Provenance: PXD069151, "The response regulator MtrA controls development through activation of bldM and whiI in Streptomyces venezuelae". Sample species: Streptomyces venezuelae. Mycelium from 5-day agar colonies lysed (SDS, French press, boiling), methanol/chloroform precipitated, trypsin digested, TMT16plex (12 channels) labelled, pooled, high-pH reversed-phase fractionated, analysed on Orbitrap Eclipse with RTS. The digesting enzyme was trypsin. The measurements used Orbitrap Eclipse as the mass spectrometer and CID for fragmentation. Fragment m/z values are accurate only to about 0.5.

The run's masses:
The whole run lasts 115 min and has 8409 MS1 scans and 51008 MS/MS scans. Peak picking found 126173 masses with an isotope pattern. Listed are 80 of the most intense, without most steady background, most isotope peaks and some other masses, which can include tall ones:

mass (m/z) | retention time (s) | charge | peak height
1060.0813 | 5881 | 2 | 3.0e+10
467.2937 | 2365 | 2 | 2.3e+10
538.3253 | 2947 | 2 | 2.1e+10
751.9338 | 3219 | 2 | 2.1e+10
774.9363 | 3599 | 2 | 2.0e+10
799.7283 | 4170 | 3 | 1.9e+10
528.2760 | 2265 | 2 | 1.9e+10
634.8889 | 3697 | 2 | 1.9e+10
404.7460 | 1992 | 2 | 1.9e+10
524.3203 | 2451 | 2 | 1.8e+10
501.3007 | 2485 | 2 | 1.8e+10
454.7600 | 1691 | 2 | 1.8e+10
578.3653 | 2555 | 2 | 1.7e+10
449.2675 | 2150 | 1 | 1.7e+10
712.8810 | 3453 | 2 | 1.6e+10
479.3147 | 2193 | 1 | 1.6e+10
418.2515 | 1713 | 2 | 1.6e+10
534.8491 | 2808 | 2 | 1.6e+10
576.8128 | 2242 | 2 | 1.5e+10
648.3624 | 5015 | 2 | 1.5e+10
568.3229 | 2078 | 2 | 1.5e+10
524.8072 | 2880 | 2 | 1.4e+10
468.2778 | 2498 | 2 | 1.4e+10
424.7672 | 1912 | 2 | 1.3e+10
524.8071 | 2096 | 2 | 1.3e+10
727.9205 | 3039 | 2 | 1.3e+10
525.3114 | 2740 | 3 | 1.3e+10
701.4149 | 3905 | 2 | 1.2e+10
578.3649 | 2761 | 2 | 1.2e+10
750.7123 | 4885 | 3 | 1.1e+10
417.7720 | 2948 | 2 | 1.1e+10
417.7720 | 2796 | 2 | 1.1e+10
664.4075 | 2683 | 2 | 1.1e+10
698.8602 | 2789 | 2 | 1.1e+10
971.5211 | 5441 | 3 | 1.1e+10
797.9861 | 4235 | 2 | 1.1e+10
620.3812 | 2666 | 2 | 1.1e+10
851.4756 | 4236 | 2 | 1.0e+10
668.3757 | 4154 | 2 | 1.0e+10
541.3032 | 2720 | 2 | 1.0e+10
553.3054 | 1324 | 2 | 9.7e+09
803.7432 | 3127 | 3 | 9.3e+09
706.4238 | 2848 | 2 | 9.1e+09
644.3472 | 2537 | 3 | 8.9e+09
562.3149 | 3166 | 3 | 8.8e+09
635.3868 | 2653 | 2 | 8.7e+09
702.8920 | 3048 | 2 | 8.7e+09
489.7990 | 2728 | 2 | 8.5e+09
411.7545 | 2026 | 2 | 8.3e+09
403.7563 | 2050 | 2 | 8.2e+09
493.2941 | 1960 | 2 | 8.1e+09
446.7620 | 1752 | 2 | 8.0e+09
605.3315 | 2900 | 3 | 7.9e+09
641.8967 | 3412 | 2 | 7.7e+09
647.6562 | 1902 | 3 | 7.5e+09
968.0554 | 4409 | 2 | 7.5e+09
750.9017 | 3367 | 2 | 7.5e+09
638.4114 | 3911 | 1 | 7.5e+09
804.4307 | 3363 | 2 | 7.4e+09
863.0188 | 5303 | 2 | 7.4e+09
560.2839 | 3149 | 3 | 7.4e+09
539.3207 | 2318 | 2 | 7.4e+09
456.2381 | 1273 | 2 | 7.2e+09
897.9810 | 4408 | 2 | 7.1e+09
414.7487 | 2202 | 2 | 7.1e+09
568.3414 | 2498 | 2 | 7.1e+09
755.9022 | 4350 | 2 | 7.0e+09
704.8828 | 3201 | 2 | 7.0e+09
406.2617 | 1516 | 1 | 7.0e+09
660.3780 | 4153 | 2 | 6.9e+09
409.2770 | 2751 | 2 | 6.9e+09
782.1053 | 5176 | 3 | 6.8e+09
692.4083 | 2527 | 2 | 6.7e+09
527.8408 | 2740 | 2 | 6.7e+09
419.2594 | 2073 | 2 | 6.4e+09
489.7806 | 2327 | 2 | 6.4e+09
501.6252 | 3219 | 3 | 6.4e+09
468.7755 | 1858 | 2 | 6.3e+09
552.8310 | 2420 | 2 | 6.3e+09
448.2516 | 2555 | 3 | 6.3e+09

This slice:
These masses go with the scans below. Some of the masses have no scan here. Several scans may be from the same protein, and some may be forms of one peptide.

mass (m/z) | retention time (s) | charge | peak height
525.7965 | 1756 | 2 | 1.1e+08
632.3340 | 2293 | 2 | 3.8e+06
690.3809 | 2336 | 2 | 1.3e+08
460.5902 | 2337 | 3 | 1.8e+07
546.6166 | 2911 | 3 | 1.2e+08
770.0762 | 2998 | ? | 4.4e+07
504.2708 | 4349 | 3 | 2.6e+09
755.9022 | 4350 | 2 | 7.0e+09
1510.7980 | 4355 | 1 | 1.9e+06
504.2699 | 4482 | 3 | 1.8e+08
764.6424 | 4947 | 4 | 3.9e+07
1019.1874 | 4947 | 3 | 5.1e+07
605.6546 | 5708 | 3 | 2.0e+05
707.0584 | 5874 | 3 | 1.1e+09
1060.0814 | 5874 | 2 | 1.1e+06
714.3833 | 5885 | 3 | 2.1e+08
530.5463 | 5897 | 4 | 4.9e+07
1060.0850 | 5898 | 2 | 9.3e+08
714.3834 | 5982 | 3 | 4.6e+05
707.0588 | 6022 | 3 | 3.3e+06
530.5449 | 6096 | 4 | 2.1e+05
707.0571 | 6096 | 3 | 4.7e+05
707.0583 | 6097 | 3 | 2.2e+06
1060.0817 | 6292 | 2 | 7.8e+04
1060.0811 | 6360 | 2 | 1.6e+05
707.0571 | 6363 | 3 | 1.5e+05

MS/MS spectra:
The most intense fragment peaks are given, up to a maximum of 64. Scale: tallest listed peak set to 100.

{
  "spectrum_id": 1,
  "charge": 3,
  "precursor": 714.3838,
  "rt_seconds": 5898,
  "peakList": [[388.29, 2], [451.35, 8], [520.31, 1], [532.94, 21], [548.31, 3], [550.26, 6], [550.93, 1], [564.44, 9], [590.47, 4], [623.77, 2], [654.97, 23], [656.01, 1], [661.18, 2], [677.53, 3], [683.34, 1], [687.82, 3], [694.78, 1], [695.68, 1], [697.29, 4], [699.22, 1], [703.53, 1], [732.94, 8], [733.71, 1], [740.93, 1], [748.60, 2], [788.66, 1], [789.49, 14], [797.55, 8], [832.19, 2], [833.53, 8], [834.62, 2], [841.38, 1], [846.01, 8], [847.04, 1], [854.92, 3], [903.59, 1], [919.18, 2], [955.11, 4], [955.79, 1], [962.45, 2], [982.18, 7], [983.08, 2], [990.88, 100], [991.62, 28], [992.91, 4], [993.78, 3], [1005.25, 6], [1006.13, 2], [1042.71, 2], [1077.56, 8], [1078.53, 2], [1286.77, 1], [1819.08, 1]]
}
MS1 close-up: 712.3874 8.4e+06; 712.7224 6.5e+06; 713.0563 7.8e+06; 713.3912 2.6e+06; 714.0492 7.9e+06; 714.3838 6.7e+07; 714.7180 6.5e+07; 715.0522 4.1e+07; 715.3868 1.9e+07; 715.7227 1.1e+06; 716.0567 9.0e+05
Peptide candidates: {"(+304.21)-NEIGDEDFFAILK(+304.21) plus a sodium ion in place of a proton (+21.982 Da), site not determined": "90%"}
Protein: Aminopeptidase N (DEJ46_06865, A0A5P2APP7)
Explained peaks: y8++ at 654.97 | b11++ at 789.49 | y2 at 564.44 | b12++ at 846.01 | y1 at 451.35 | y11++ at 797.55 | b5 at 833.53 | b10++ at 732.94 | b7++ at 550.26 | y7++ at 590.47 | b9++ at 697.29 | y3 at 677.53 | b2 at 548.31 | b8++ at 623.77 | y6 at 1042.71 | b6 at 962.45 | y4 at 748.60 | b5 isotope at 834.62

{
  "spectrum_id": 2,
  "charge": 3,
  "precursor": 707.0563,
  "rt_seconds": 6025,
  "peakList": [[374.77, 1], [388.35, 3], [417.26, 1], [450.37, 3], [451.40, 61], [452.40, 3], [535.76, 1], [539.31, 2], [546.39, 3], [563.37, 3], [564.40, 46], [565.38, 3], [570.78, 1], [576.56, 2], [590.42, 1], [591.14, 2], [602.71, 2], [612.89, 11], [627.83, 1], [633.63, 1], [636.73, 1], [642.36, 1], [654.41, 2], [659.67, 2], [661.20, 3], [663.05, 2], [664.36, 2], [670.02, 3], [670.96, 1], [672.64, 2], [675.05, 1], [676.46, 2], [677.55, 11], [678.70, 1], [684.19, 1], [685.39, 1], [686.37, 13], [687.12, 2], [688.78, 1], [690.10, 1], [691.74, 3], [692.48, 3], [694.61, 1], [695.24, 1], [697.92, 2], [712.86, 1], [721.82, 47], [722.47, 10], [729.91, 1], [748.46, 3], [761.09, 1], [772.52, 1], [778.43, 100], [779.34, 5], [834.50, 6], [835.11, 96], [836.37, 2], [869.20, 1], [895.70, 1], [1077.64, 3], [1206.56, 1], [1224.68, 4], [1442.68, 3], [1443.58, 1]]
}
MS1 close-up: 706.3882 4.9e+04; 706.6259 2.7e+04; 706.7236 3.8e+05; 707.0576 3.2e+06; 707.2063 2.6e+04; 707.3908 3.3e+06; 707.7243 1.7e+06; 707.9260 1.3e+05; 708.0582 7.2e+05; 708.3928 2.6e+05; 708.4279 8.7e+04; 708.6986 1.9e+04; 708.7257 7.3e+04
Relative to scan 1, this peptide measures about 21.98 Da lighter. Shared peaks include that scan's y1, y2, y3 and y4. Moved by the same mass, divided by the ion's charge: scan 1's b8++ to 612.89, b9++ to 686.37, b10++ to 721.82, b11++ to 778.43, b12++ to 835.11.
Peptide candidates: {"(+304.21)-NEIGDEDFFAILK(+304.21)": "99%"}
Protein: Aminopeptidase N (DEJ46_06865, A0A5P2APP7)
Explained peaks: b11++ at 778.43 | b12++ at 835.11 | y1 at 451.40 | b10++ at 721.82 | y2 at 564.40 | b9++ at 686.37 | b8++ at 612.89 | y3 at 677.55 | b8 at 1224.68 | y1 isotope at 452.40 | y2 isotope at 565.38 | y4 at 748.46 | b3 at 661.20 | b10 at 1442.68 | b7 at 1077.64 | y2-H2O at 546.39 | y9-H2O++ at 692.48 | y3 isotope at 678.70 | b10 isotope at 1443.58

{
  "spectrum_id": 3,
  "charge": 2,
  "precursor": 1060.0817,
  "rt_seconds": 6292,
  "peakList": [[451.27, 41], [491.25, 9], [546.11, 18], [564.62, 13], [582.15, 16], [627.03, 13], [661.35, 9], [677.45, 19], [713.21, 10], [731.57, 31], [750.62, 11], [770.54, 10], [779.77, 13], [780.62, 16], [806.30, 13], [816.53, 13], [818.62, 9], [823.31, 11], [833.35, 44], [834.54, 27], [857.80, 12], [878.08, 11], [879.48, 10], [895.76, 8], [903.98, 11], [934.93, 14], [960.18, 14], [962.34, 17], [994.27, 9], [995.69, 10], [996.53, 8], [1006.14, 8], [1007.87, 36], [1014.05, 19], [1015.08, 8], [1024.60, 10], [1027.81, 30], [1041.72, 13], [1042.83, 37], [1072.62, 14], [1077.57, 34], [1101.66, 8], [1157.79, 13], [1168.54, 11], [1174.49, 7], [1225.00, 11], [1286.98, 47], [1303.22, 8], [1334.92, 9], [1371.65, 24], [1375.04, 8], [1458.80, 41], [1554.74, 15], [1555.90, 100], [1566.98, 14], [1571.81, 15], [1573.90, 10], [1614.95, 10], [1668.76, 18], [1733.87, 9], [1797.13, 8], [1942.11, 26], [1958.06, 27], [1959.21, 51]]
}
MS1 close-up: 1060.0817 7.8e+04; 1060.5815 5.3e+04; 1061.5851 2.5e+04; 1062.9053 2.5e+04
Same neutral mass as scan 2, in a different charge state, but 4 min later. Shared peaks include that scan's b3, b7, y1, y2 and y3.
Peptide candidates: {"(+304.21)-NEIGDEDFFAILK(+304.21)": "99%"}
Protein: Aminopeptidase N (DEJ46_06865, A0A5P2APP7)
Explained peaks: b11 at 1555.90 | y8 at 1286.98 | b5 at 833.35 | y1 at 451.27 | y10 at 1458.80 | y6 at 1042.83 | b7 at 1077.57 | y4-NH3 at 731.57 | b5 isotope at 834.54 | b9 at 1371.65 | y3 at 677.45 | b12 at 1668.76 | b6 at 962.34 | y11-NH3 at 1554.74 | y11 at 1571.81 | y2 at 564.62 | b5-NH3 at 816.53 | y7 at 1157.79 | b3 at 661.35 | y5 at 895.76

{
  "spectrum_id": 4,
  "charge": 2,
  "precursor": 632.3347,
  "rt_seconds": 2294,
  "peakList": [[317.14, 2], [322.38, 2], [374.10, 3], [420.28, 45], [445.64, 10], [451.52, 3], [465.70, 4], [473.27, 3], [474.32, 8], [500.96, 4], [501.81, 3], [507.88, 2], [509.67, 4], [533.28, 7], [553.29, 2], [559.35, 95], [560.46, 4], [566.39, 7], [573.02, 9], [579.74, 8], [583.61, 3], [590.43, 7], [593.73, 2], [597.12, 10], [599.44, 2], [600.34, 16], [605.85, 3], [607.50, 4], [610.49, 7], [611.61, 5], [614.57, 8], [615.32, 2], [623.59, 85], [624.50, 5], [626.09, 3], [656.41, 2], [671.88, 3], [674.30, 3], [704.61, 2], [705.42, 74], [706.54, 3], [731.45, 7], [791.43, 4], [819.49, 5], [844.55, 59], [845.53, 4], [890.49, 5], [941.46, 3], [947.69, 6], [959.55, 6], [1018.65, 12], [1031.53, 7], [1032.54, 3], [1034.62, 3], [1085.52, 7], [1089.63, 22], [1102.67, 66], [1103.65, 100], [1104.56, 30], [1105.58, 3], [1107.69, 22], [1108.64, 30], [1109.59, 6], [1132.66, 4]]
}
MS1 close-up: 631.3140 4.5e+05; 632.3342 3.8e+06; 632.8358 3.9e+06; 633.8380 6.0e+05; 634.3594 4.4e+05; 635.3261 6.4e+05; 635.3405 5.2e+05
Peptide candidates: {"(+304.21)-DLGDNAGAAR": "99%"}
Protein: Aminopeptidase N (DEJ46_06865, A0A5P2APP7)
Explained peaks: y6 at 559.35 | prec-H2O++ at 623.59 | b4 at 705.42 | y9 at 844.55 | b1 at 420.28 | b9 at 1089.63 | b8 at 1018.65 | b3 at 590.43 | y8 at 731.45 | b7 at 947.69 | b5 at 819.49 | b6 at 890.49 | y9 isotope at 845.53 | y6 isotope at 560.46 | b4 isotope at 706.54 | y7 at 674.30 | y7-H2O at 656.41

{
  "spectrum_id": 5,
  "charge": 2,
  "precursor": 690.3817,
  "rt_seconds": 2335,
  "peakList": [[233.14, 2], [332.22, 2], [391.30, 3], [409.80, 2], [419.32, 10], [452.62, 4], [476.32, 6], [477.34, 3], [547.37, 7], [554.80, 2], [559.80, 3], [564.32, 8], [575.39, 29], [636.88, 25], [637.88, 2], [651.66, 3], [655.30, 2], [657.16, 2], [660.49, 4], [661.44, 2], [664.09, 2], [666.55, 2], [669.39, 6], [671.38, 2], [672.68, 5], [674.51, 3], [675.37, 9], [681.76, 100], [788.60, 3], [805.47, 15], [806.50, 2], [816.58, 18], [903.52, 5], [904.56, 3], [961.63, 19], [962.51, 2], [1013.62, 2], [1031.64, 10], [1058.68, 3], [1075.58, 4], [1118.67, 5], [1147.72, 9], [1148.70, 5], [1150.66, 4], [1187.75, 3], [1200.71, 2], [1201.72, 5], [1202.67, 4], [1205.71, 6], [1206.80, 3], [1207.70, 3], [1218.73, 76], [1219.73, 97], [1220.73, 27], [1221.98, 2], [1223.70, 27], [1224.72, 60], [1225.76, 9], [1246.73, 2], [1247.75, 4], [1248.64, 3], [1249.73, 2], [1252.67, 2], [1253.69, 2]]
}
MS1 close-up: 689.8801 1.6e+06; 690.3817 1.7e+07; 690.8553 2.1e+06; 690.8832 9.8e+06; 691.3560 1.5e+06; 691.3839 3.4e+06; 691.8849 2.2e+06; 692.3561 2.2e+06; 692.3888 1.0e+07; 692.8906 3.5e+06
Peptide candidates: {"(+304.21)-NGVLQSQSSR": "99%"}
Protein: Aminopeptidase N (DEJ46_06865, A0A5P2APP7)
Explained peaks: prec-H2O++ at 681.76 | b3 at 575.39 | y9 at 961.63 | b5 at 816.58 | y7 at 805.47 | b7 at 1031.64 | b1 at 419.32 | y6-NH3 at 675.37 | y5 at 564.32 | b9 at 1205.71 | b2 at 476.32 | b6 at 903.52 | b8 at 1118.67 | a4 at 660.49 | y4 at 477.34 | b9-H2O at 1187.75 | b9 isotope at 1206.80 | a5 at 788.60 | a1 at 391.30 | y6-H2O at 674.51 | y9 isotope at 962.51 | b7-H2O at 1013.62 | y7 isotope at 806.50

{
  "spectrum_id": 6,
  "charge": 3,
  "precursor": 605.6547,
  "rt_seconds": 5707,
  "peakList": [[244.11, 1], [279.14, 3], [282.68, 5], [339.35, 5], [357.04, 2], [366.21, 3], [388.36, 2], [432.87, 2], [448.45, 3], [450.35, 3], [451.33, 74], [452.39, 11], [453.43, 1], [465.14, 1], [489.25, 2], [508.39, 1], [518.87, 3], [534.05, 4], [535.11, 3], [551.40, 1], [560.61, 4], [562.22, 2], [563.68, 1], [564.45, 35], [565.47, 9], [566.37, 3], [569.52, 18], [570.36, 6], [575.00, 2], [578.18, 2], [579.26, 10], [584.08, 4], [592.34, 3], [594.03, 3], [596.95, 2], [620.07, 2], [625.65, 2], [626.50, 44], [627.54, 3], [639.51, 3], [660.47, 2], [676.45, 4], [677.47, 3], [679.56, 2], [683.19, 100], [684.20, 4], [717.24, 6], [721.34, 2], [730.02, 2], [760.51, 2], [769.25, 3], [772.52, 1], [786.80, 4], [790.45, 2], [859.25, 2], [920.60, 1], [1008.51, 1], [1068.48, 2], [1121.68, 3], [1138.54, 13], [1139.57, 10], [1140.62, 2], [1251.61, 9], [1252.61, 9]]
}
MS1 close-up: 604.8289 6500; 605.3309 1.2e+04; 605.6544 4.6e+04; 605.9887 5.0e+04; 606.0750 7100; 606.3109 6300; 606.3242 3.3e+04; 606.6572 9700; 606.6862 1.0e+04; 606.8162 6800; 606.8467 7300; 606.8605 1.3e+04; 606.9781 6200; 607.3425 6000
Compared with scan 2, the neutral mass is about 304.20 Da lighter. The peaks in common include scan 2's y1 and y2. Shifted by that mass, divided by the ion's charge: scan 2's b10 to 1138.54, b10++ to 569.52, b11++ to 626.50, b12++ to 683.19.
Peptide candidates: {"NEIGDEDFFAILK(+304.21)": "99%"}
Protein: Aminopeptidase N (DEJ46_06865, A0A5P2APP7)
Explained peaks: b12++ at 683.19 | y1 at 451.33 | b11++ at 626.50 | y2 at 564.45 | b10++ at 569.52 | b10 at 1138.54 | y1 isotope at 452.39 | b10 isotope at 1139.57 | y7++ at 579.26 | b11 at 1251.61 | y2 isotope at 565.47 | b11 isotope at 1252.61 | y5++ at 448.45 | b2 at 244.11

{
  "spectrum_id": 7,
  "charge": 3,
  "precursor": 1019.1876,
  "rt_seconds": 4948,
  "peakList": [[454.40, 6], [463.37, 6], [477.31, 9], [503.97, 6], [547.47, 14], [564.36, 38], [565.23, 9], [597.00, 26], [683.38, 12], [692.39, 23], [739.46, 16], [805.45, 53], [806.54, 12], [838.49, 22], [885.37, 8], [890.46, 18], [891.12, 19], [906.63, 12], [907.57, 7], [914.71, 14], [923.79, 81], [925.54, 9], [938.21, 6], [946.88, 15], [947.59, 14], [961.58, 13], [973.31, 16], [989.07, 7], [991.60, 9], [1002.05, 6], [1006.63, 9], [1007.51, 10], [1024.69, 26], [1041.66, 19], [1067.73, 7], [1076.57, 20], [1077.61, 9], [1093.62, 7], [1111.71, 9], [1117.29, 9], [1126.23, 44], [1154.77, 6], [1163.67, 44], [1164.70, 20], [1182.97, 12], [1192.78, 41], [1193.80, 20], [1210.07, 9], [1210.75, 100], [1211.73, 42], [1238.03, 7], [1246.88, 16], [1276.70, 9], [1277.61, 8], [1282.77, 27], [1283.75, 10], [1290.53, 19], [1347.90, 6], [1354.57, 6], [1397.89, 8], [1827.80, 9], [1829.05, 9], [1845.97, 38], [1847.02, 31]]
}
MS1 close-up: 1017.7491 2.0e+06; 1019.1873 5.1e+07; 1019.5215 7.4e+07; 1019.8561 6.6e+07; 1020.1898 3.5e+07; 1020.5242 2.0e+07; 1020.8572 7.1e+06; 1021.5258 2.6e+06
Relative to scan 5, the neutral mass is about 1675.79 Da heavier. The peaks in common include scan 5's y4, y5, y7 and y9.
Peptide candidates: {"(+304.21)-ATFDVSVSVPDGTQAISN(+0.98)GVLQSQSSR": "98%"}
Protein: Aminopeptidase N (DEJ46_06865, A0A5P2APP7)
Explained peaks: b9 at 1210.75 | y18++ at 923.79 | y7 at 805.45 | y11 at 1163.67 | b20++ at 1126.23 | b9 isotope at 1211.73 | b9-H2O at 1192.78 | y18 at 1845.97 | y5 at 564.36 | y18 isotope at 1847.02 | b7 at 1024.69 | y6 at 692.39 | b5 at 838.49 | b9-H2O isotope at 1193.80 | y11 isotope at 1164.70 | y10 at 1076.57 | y25++ or b23++ at 1290.53 | b15++ at 890.46 | b4 at 739.46 | y19++ at 973.31 | b22++ at 1246.88 | b16++ at 946.88 | y18-H2O++ at 914.71 | y9 at 961.58 | y7 isotope at 806.54 | b21++ at 1182.97 | b6 at 925.54 | y4 at 477.31 | b20-H2O++ at 1117.29 | b8 at 1111.71 | y5 isotope at 565.23 | b7-H2O at 1006.63 | y12 at 1276.70 | y10 isotope at 1077.61 | b25++ at 1397.89 | y12 isotope at 1277.61 | b8-H2O at 1093.62 | b19-H2O++ at 1067.73 | b24++ at 1354.57 | b16-H2O++ at 938.21 | b6++ at 463.37 | y13 at 1347.90

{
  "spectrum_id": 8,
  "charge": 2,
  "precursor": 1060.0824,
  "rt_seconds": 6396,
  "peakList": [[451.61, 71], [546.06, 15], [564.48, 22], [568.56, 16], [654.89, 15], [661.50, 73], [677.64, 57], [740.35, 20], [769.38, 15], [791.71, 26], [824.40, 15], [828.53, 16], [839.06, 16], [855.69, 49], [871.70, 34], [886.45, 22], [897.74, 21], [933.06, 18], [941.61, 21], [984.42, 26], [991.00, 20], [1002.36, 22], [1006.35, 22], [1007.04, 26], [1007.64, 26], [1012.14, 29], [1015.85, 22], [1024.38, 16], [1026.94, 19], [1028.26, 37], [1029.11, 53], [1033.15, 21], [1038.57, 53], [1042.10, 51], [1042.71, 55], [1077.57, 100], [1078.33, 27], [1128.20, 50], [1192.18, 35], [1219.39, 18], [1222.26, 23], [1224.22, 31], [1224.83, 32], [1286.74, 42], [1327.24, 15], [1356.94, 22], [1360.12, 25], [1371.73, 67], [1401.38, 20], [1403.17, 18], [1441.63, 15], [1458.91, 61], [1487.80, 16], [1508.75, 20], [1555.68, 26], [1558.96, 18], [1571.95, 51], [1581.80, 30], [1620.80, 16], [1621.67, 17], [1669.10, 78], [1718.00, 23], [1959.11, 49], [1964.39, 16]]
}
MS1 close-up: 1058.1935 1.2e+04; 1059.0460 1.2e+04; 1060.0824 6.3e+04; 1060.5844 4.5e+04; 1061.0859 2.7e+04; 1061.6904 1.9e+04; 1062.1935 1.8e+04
Same precursor as scan 3, but 2 min later. Recurring here: that scan's b12, y1, y2, y3, y6, y8, y10 and y11.
Peptide candidates: {"(+304.21)-NEIGDEDFFAILK(+304.21)": "99%"}
Protein: Aminopeptidase N (DEJ46_06865, A0A5P2APP7)
Explained peaks: b7 at 1077.57 | b12 at 1669.10 | b3 at 661.50 | y1 at 451.61 | b9 at 1371.73 | y10 at 1458.91 | y3 at 677.64 | y6 at 1042.71 | y11 at 1571.95 | y8 at 1286.74 | b8 at 1224.83 | b11 at 1555.68 | y2 at 564.48

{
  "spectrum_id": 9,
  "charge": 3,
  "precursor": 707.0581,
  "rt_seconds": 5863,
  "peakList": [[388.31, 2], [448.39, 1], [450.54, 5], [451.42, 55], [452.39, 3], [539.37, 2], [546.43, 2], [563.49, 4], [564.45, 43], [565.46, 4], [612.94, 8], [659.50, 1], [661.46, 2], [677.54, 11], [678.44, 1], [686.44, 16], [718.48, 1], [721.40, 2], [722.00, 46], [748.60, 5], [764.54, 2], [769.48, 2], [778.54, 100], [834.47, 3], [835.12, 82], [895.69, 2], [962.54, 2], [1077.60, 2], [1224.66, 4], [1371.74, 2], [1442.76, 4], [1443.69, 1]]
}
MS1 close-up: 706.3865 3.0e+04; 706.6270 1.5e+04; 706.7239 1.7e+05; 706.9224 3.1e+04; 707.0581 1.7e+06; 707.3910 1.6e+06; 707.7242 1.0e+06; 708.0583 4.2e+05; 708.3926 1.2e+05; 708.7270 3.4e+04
The same neutral mass as scan 8, in a different charge state, but 9 min earlier. The peaks in common include scan 8's b3, b7, b8, b9, y1, y2 and y3.
Peptide candidates: {"(+304.21)-NEIGDEDFFAILK(+304.21)": "99%"}
Protein: Aminopeptidase N (DEJ46_06865, A0A5P2APP7)
Explained peaks: b11++ at 778.54 | b12++ at 835.12 | y1 at 451.42 | b10++ at 722.00 | y2 at 564.45 | b9++ at 686.44 | y3 at 677.54 | b8++ at 612.94 | y4 at 748.60 | b8 at 1224.66 | b10 at 1442.76 | y2 isotope at 565.46 | y1 isotope at 452.39 | b7 at 1077.60 | b3 at 661.46 | y5 at 895.69 | b6 at 962.54 | b9 at 1371.74 | b10 isotope at 1443.69 | b4 at 718.48 | y3 isotope at 678.44

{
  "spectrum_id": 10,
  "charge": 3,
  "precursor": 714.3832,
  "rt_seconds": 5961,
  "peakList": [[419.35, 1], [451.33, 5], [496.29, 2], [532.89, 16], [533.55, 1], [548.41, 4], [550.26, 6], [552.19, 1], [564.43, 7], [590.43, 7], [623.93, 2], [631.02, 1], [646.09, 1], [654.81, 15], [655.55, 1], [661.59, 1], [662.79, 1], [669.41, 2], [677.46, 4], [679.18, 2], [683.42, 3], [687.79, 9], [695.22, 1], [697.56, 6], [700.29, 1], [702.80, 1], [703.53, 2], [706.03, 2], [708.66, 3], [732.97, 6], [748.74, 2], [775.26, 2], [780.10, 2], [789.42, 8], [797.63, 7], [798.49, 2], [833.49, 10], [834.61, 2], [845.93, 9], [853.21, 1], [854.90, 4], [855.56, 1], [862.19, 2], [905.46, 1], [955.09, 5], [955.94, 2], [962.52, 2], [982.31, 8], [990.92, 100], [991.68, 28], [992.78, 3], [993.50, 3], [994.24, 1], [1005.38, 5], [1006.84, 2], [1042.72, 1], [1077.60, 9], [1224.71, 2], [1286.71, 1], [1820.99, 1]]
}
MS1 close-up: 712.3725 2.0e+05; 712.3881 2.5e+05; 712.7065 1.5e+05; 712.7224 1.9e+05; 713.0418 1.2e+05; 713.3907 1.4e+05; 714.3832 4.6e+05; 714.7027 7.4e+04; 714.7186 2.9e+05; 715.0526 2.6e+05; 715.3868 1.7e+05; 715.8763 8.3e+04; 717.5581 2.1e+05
Peptide candidates: unidentified

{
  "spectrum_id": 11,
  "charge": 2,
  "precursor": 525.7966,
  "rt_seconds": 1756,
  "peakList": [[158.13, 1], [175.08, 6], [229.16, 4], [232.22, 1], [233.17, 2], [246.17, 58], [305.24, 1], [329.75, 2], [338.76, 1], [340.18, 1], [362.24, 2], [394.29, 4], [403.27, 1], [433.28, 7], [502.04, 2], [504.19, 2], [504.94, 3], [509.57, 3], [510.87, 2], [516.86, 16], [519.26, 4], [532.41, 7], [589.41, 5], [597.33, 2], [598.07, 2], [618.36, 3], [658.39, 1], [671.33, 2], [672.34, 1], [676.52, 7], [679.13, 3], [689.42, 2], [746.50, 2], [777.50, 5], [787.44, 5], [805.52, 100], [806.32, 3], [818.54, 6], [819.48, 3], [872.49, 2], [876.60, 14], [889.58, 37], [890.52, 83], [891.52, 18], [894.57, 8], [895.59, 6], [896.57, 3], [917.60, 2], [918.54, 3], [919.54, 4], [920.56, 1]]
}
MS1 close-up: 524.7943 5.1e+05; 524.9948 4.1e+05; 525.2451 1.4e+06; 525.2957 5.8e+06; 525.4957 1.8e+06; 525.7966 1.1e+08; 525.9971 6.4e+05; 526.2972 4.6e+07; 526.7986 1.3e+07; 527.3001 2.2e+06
Peptide candidates: {"(+304.21)-GAVGSEAR": "95%"}
Protein: Fibrillarin (DEJ48_13850, A0A5P2BVV2)
Explained peaks: b6 at 805.52 | y2 at 246.17 | prec-H2O++ at 516.86 | b7 at 876.60 | b2 at 433.28 | b3 at 532.41 | b5 at 676.52 | y1 at 175.08 | b6-H2O at 787.44 | b4 at 589.41 | a6 at 777.50 | y5 at 519.26 | y2-NH3 at 229.16 | y6 at 618.36 | b1 at 362.24 | y7 at 689.42 | b5-H2O at 658.39

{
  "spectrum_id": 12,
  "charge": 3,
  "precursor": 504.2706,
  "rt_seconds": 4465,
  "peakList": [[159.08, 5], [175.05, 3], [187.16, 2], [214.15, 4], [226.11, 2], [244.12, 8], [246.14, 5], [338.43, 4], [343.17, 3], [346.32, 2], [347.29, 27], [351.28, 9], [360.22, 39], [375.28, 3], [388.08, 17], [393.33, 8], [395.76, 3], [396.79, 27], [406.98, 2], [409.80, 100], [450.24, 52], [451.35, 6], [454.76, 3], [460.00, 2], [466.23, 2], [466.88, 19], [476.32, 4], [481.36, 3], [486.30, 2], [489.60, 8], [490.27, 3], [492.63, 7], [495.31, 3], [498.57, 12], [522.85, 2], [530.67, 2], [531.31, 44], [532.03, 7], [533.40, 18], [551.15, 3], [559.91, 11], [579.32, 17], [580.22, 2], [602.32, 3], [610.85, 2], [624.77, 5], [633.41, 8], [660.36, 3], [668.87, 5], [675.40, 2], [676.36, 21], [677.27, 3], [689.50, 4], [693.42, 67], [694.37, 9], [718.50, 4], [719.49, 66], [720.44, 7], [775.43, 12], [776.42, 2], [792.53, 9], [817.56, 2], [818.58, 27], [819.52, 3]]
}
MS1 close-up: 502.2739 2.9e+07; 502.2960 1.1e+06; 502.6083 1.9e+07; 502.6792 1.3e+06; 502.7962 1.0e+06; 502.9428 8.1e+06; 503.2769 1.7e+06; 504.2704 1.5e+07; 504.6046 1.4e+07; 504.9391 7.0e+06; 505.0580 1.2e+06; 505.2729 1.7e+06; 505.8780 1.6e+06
Peptide candidates: {"(+304.21)-DIWVNEGFAR": "99%"}
Protein: Aminopeptidase N (DEJ46_06865, A0A5P2APP7)
Explained peaks: b4++ at 409.80 | y6 at 693.42 | b3 at 719.49 | y4 at 450.24 | b6++ at 531.31 | y7++ at 396.79 | b4 at 818.58 | y6++ at 347.29 | y6-NH3 at 676.36 | b5++ at 466.88 | b2 at 533.40 | y5 at 579.32 | y7-NH3 at 775.43 | prec-H2O+++ at 498.57 | b7++ at 559.91 | y7 at 792.53 | y6 isotope at 694.37 | y8++ at 489.60 | b8++ at 633.41 | y3 at 393.33 | b3 isotope at 720.44 | y4 isotope at 451.35 | y2 at 246.14 | imm. W at 159.08 | b4 isotope at 819.52 | y3-H2O at 375.28 | y6-NH3 isotope at 677.27 | y6-H2O at 675.40 | y5 isotope at 580.22 | y7-NH3 isotope at 776.42

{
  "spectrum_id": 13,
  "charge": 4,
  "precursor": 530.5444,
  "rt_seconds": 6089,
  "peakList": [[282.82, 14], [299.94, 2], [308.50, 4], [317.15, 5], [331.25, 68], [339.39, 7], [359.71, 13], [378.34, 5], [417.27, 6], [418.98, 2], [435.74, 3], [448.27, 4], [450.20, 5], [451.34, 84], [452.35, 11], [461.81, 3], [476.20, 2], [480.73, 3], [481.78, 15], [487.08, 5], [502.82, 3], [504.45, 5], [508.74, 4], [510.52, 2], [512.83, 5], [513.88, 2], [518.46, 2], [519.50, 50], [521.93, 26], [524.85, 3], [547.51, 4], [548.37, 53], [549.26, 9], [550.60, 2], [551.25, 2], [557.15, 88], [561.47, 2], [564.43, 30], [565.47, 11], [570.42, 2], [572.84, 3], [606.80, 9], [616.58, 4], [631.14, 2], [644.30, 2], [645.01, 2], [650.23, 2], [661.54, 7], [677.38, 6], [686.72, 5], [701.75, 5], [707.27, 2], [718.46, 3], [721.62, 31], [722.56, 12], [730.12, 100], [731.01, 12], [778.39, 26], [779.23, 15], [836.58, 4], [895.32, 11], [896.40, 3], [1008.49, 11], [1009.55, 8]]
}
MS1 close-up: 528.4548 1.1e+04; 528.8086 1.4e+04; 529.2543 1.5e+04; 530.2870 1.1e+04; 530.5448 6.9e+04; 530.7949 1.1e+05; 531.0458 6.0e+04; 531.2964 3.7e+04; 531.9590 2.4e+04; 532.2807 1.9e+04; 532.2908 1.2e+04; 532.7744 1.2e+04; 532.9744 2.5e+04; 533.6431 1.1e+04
The same neutral mass as scan 3, at another charge, but 3 min earlier. Shared peaks include that scan's b3, y1 and y2.
Peptide candidates: {"(+304.21)-NEIGDEDFFAILK(+304.21)": "99%"}
Protein: Aminopeptidase N (DEJ46_06865, A0A5P2APP7)
Explained peaks: y10++ at 730.12 | y1 at 451.34 | b3++ at 331.25 | b2 at 548.37 | b10++ or y10-NH3++ at 721.62 | y2 at 564.43 | b11++ at 778.39 | y6++ at 521.93 | b6++ at 481.78 | y2++ at 282.82 | b4++ at 359.71 | y2 isotope at 565.47 | y1 isotope at 452.35 | b2 isotope at 549.26 | b3 at 661.54 | y5++ at 448.27 | b4 at 718.46

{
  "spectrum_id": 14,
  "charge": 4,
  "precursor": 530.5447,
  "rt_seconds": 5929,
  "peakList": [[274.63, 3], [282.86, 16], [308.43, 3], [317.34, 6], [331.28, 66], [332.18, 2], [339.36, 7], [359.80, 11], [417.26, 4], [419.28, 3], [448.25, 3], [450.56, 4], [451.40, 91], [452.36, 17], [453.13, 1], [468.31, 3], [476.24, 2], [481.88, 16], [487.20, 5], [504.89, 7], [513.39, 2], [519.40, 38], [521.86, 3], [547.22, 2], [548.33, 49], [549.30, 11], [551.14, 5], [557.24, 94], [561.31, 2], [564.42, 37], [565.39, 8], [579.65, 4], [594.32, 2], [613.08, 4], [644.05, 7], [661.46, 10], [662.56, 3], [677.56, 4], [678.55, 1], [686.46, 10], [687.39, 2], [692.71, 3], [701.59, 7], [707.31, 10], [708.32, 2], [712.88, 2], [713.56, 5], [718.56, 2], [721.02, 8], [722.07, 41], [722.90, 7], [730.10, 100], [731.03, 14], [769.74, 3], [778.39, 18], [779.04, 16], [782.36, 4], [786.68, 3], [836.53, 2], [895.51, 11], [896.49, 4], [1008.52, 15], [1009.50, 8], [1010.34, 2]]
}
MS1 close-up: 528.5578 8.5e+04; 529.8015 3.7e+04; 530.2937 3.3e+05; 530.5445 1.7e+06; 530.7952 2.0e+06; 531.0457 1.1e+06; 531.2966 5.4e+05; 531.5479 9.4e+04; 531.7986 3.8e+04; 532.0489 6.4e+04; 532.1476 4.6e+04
The same neutral mass as scan 8, in a different charge state, but 8 min earlier. The peaks in common include scan 8's b3, y1, y2 and y3.
Peptide candidates: {"(+304.21)-NEIGDEDFFAILK(+304.21)": "99%"}
Protein: Aminopeptidase N (DEJ46_06865, A0A5P2APP7)
Explained peaks: y10++ at 730.10 | y1 at 451.40 | b3++ at 331.28 | b2 at 548.33 | b10++ at 722.07 | y2 at 564.42 | b11++ at 778.39 | y1 isotope at 452.36 | b6++ at 481.88 | y2++ at 282.86 | b2 isotope at 549.30 | b4++ at 359.80 | y5 at 895.51 | b3 at 661.46 | b9++ at 686.46 | y10-H2O++ at 721.02 | y2 isotope at 565.39 | y8++ at 644.05 | y5 isotope at 896.49 | y7++ at 579.65 | y3 at 677.56 | y6++ at 521.86 | y11++ at 786.68 | b1 at 419.28 | b3 isotope at 662.56 | b4 at 718.56 | y3 isotope at 678.55

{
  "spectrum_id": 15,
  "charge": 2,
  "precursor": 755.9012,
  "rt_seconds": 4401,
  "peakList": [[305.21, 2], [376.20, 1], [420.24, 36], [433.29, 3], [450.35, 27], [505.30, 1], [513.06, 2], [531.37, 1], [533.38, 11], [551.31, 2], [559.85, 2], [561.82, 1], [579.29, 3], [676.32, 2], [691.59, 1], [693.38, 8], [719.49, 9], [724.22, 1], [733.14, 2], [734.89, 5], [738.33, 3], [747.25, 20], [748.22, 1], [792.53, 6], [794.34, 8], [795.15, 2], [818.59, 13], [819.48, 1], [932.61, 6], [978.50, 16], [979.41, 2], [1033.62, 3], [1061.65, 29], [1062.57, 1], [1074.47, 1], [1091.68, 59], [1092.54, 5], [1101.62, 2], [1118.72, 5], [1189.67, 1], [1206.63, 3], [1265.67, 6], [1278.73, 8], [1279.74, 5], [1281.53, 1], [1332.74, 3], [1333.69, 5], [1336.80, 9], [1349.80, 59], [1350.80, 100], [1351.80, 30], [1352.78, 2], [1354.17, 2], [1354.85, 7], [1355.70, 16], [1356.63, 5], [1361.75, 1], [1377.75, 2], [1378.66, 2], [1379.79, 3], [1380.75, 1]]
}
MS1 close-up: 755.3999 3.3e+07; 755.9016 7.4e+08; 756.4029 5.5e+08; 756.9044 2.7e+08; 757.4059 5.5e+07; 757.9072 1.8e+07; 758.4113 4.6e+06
Same neutral mass as scan 12, at another charge. Shared peaks include that scan's b2, b3, b4, y4, y5, y6 and y7.
Peptide candidates: {"(+304.21)-DIWVNEGFAR": "99%"}
Protein: Aminopeptidase N (DEJ46_06865, A0A5P2APP7)
Explained peaks: y9 at 1091.68 | b1 at 420.24 | b6 at 1061.65 | y4 at 450.35 | prec-H2O++ at 747.25 | y8 at 978.50 | b4 at 818.59 | b2 at 533.38 | b9 at 1336.80 | b3 at 719.49 | y6 at 693.38 | b8 at 1265.67 | b5 at 932.61 | y7 at 792.53 | y9 isotope at 1092.54 | b7 at 1118.72 | a6 at 1033.62 | y4-NH3 at 433.29 | y5 at 579.29 | y6-NH3 at 676.32 | y8 isotope at 979.41 | b4 isotope at 819.48 | b6 isotope at 1062.57

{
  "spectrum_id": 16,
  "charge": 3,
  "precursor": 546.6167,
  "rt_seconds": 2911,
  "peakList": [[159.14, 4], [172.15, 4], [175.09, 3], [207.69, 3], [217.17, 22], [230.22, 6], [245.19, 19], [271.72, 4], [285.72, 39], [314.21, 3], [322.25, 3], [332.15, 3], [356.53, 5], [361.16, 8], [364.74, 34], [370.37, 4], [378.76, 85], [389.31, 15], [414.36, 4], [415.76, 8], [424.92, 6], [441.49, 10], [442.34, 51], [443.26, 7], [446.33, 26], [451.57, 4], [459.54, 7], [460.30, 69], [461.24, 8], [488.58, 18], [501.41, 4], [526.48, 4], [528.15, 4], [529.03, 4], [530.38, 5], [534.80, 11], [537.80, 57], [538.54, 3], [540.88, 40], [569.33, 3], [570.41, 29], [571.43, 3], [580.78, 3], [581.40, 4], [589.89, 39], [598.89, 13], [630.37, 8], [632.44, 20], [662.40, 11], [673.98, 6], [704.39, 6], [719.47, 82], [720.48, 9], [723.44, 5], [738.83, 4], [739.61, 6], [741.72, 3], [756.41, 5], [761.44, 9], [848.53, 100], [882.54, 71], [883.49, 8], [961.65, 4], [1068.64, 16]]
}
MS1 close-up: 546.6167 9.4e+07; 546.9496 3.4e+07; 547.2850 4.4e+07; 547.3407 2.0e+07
Peptide candidates: {"(+304.21)-HQWYGDSVSVR": "99%"}
Protein: Aminopeptidase N (DEJ46_06865, A0A5P2APP7)
Explained peaks: b3++ at 378.76 | y7 at 719.47 | y8 at 882.54 | y4 at 460.30 | b1 at 442.34 | prec-H2O+++ at 540.88 | b2++ at 285.72 | b7++ at 589.89 | b2 at 570.41 | b5++ at 488.58 | y9 at 1068.64 | y10++ at 598.89 | y6 at 662.40 | y9++ at 534.80 | y7 isotope at 720.48 | y4 isotope at 461.24 | y3 at 361.16 | y8 isotope at 883.49 | b1 isotope at 443.26 | b3 at 756.41 | b10-H2O++ at 723.44 | y5-NH3 at 530.38 | a1 at 414.36 | imm. W at 159.14 | b2 isotope at 571.43 | y1 at 175.09

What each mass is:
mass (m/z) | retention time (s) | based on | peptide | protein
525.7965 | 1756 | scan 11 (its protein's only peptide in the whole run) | (+304.21)-GAVGSEAR | Fibrillarin (A0A5P2BVV2) (rests on one peptide)
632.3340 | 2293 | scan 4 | (+304.21)-DLGDNAGAAR | Aminopeptidase N (A0A5P2APP7)
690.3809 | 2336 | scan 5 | (+304.21)-NGVLQSQSSR | Aminopeptidase N (A0A5P2APP7)
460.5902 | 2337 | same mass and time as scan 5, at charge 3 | (+304.21)-NGVLQSQSSR | Aminopeptidase N (A0A5P2APP7)
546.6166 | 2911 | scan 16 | (+304.21)-HQWYGDSVSVR | Aminopeptidase N (A0A5P2APP7)
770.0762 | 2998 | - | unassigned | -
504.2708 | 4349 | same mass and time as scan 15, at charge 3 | (+304.21)-DIWVNEGFAR | Aminopeptidase N (A0A5P2APP7)
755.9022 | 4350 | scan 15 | (+304.21)-DIWVNEGFAR | Aminopeptidase N (A0A5P2APP7)
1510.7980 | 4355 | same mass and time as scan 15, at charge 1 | (+304.21)-DIWVNEGFAR | Aminopeptidase N (A0A5P2APP7)
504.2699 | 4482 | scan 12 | (+304.21)-DIWVNEGFAR | Aminopeptidase N (A0A5P2APP7)
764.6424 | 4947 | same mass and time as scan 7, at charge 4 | (+304.21)-ATFDVSVSVPDGTQAISN(+0.98)GVLQSQSSR | Aminopeptidase N (A0A5P2APP7)
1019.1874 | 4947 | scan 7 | (+304.21)-ATFDVSVSVPDGTQAISN(+0.98)GVLQSQSSR | Aminopeptidase N (A0A5P2APP7)
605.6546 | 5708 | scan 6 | NEIGDEDFFAILK(+304.21) | Aminopeptidase N (A0A5P2APP7)
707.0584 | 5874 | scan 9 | (+304.21)-NEIGDEDFFAILK(+304.21) | Aminopeptidase N (A0A5P2APP7)
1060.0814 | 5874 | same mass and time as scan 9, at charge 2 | (+304.21)-NEIGDEDFFAILK(+304.21) | Aminopeptidase N (A0A5P2APP7)
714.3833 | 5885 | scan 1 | (+304.21)-NEIGDEDFFAILK(+304.21) + a sodium ion in place of a proton (+21.982 Da) (site open) | Aminopeptidase N (A0A5P2APP7)
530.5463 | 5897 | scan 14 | (+304.21)-NEIGDEDFFAILK(+304.21) | Aminopeptidase N (A0A5P2APP7)
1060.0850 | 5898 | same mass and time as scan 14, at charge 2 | (+304.21)-NEIGDEDFFAILK(+304.21) | Aminopeptidase N (A0A5P2APP7)
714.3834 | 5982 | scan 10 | unassigned | -
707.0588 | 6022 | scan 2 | (+304.21)-NEIGDEDFFAILK(+304.21) | Aminopeptidase N (A0A5P2APP7)
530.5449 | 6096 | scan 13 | (+304.21)-NEIGDEDFFAILK(+304.21) | Aminopeptidase N (A0A5P2APP7)
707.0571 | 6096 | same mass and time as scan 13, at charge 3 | (+304.21)-NEIGDEDFFAILK(+304.21) | Aminopeptidase N (A0A5P2APP7)
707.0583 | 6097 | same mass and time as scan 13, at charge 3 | (+304.21)-NEIGDEDFFAILK(+304.21) | Aminopeptidase N (A0A5P2APP7)
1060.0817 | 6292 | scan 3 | (+304.21)-NEIGDEDFFAILK(+304.21) | Aminopeptidase N (A0A5P2APP7)
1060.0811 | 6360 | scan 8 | (+304.21)-NEIGDEDFFAILK(+304.21) | Aminopeptidase N (A0A5P2APP7)
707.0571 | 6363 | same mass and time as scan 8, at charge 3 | (+304.21)-NEIGDEDFFAILK(+304.21) | Aminopeptidase N (A0A5P2APP7)

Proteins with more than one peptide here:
- Scans 1, 2, 3, 4, 5, 6, 7, 8, 9, 12, 13, 14, 15 and 16: 6 peptides of Aminopeptidase N (DEJ46_06865, A0A5P2APP7). These scans cover residues 174-200, 246-255, 321-331, 335-344 and 407-419 of its 519 residues.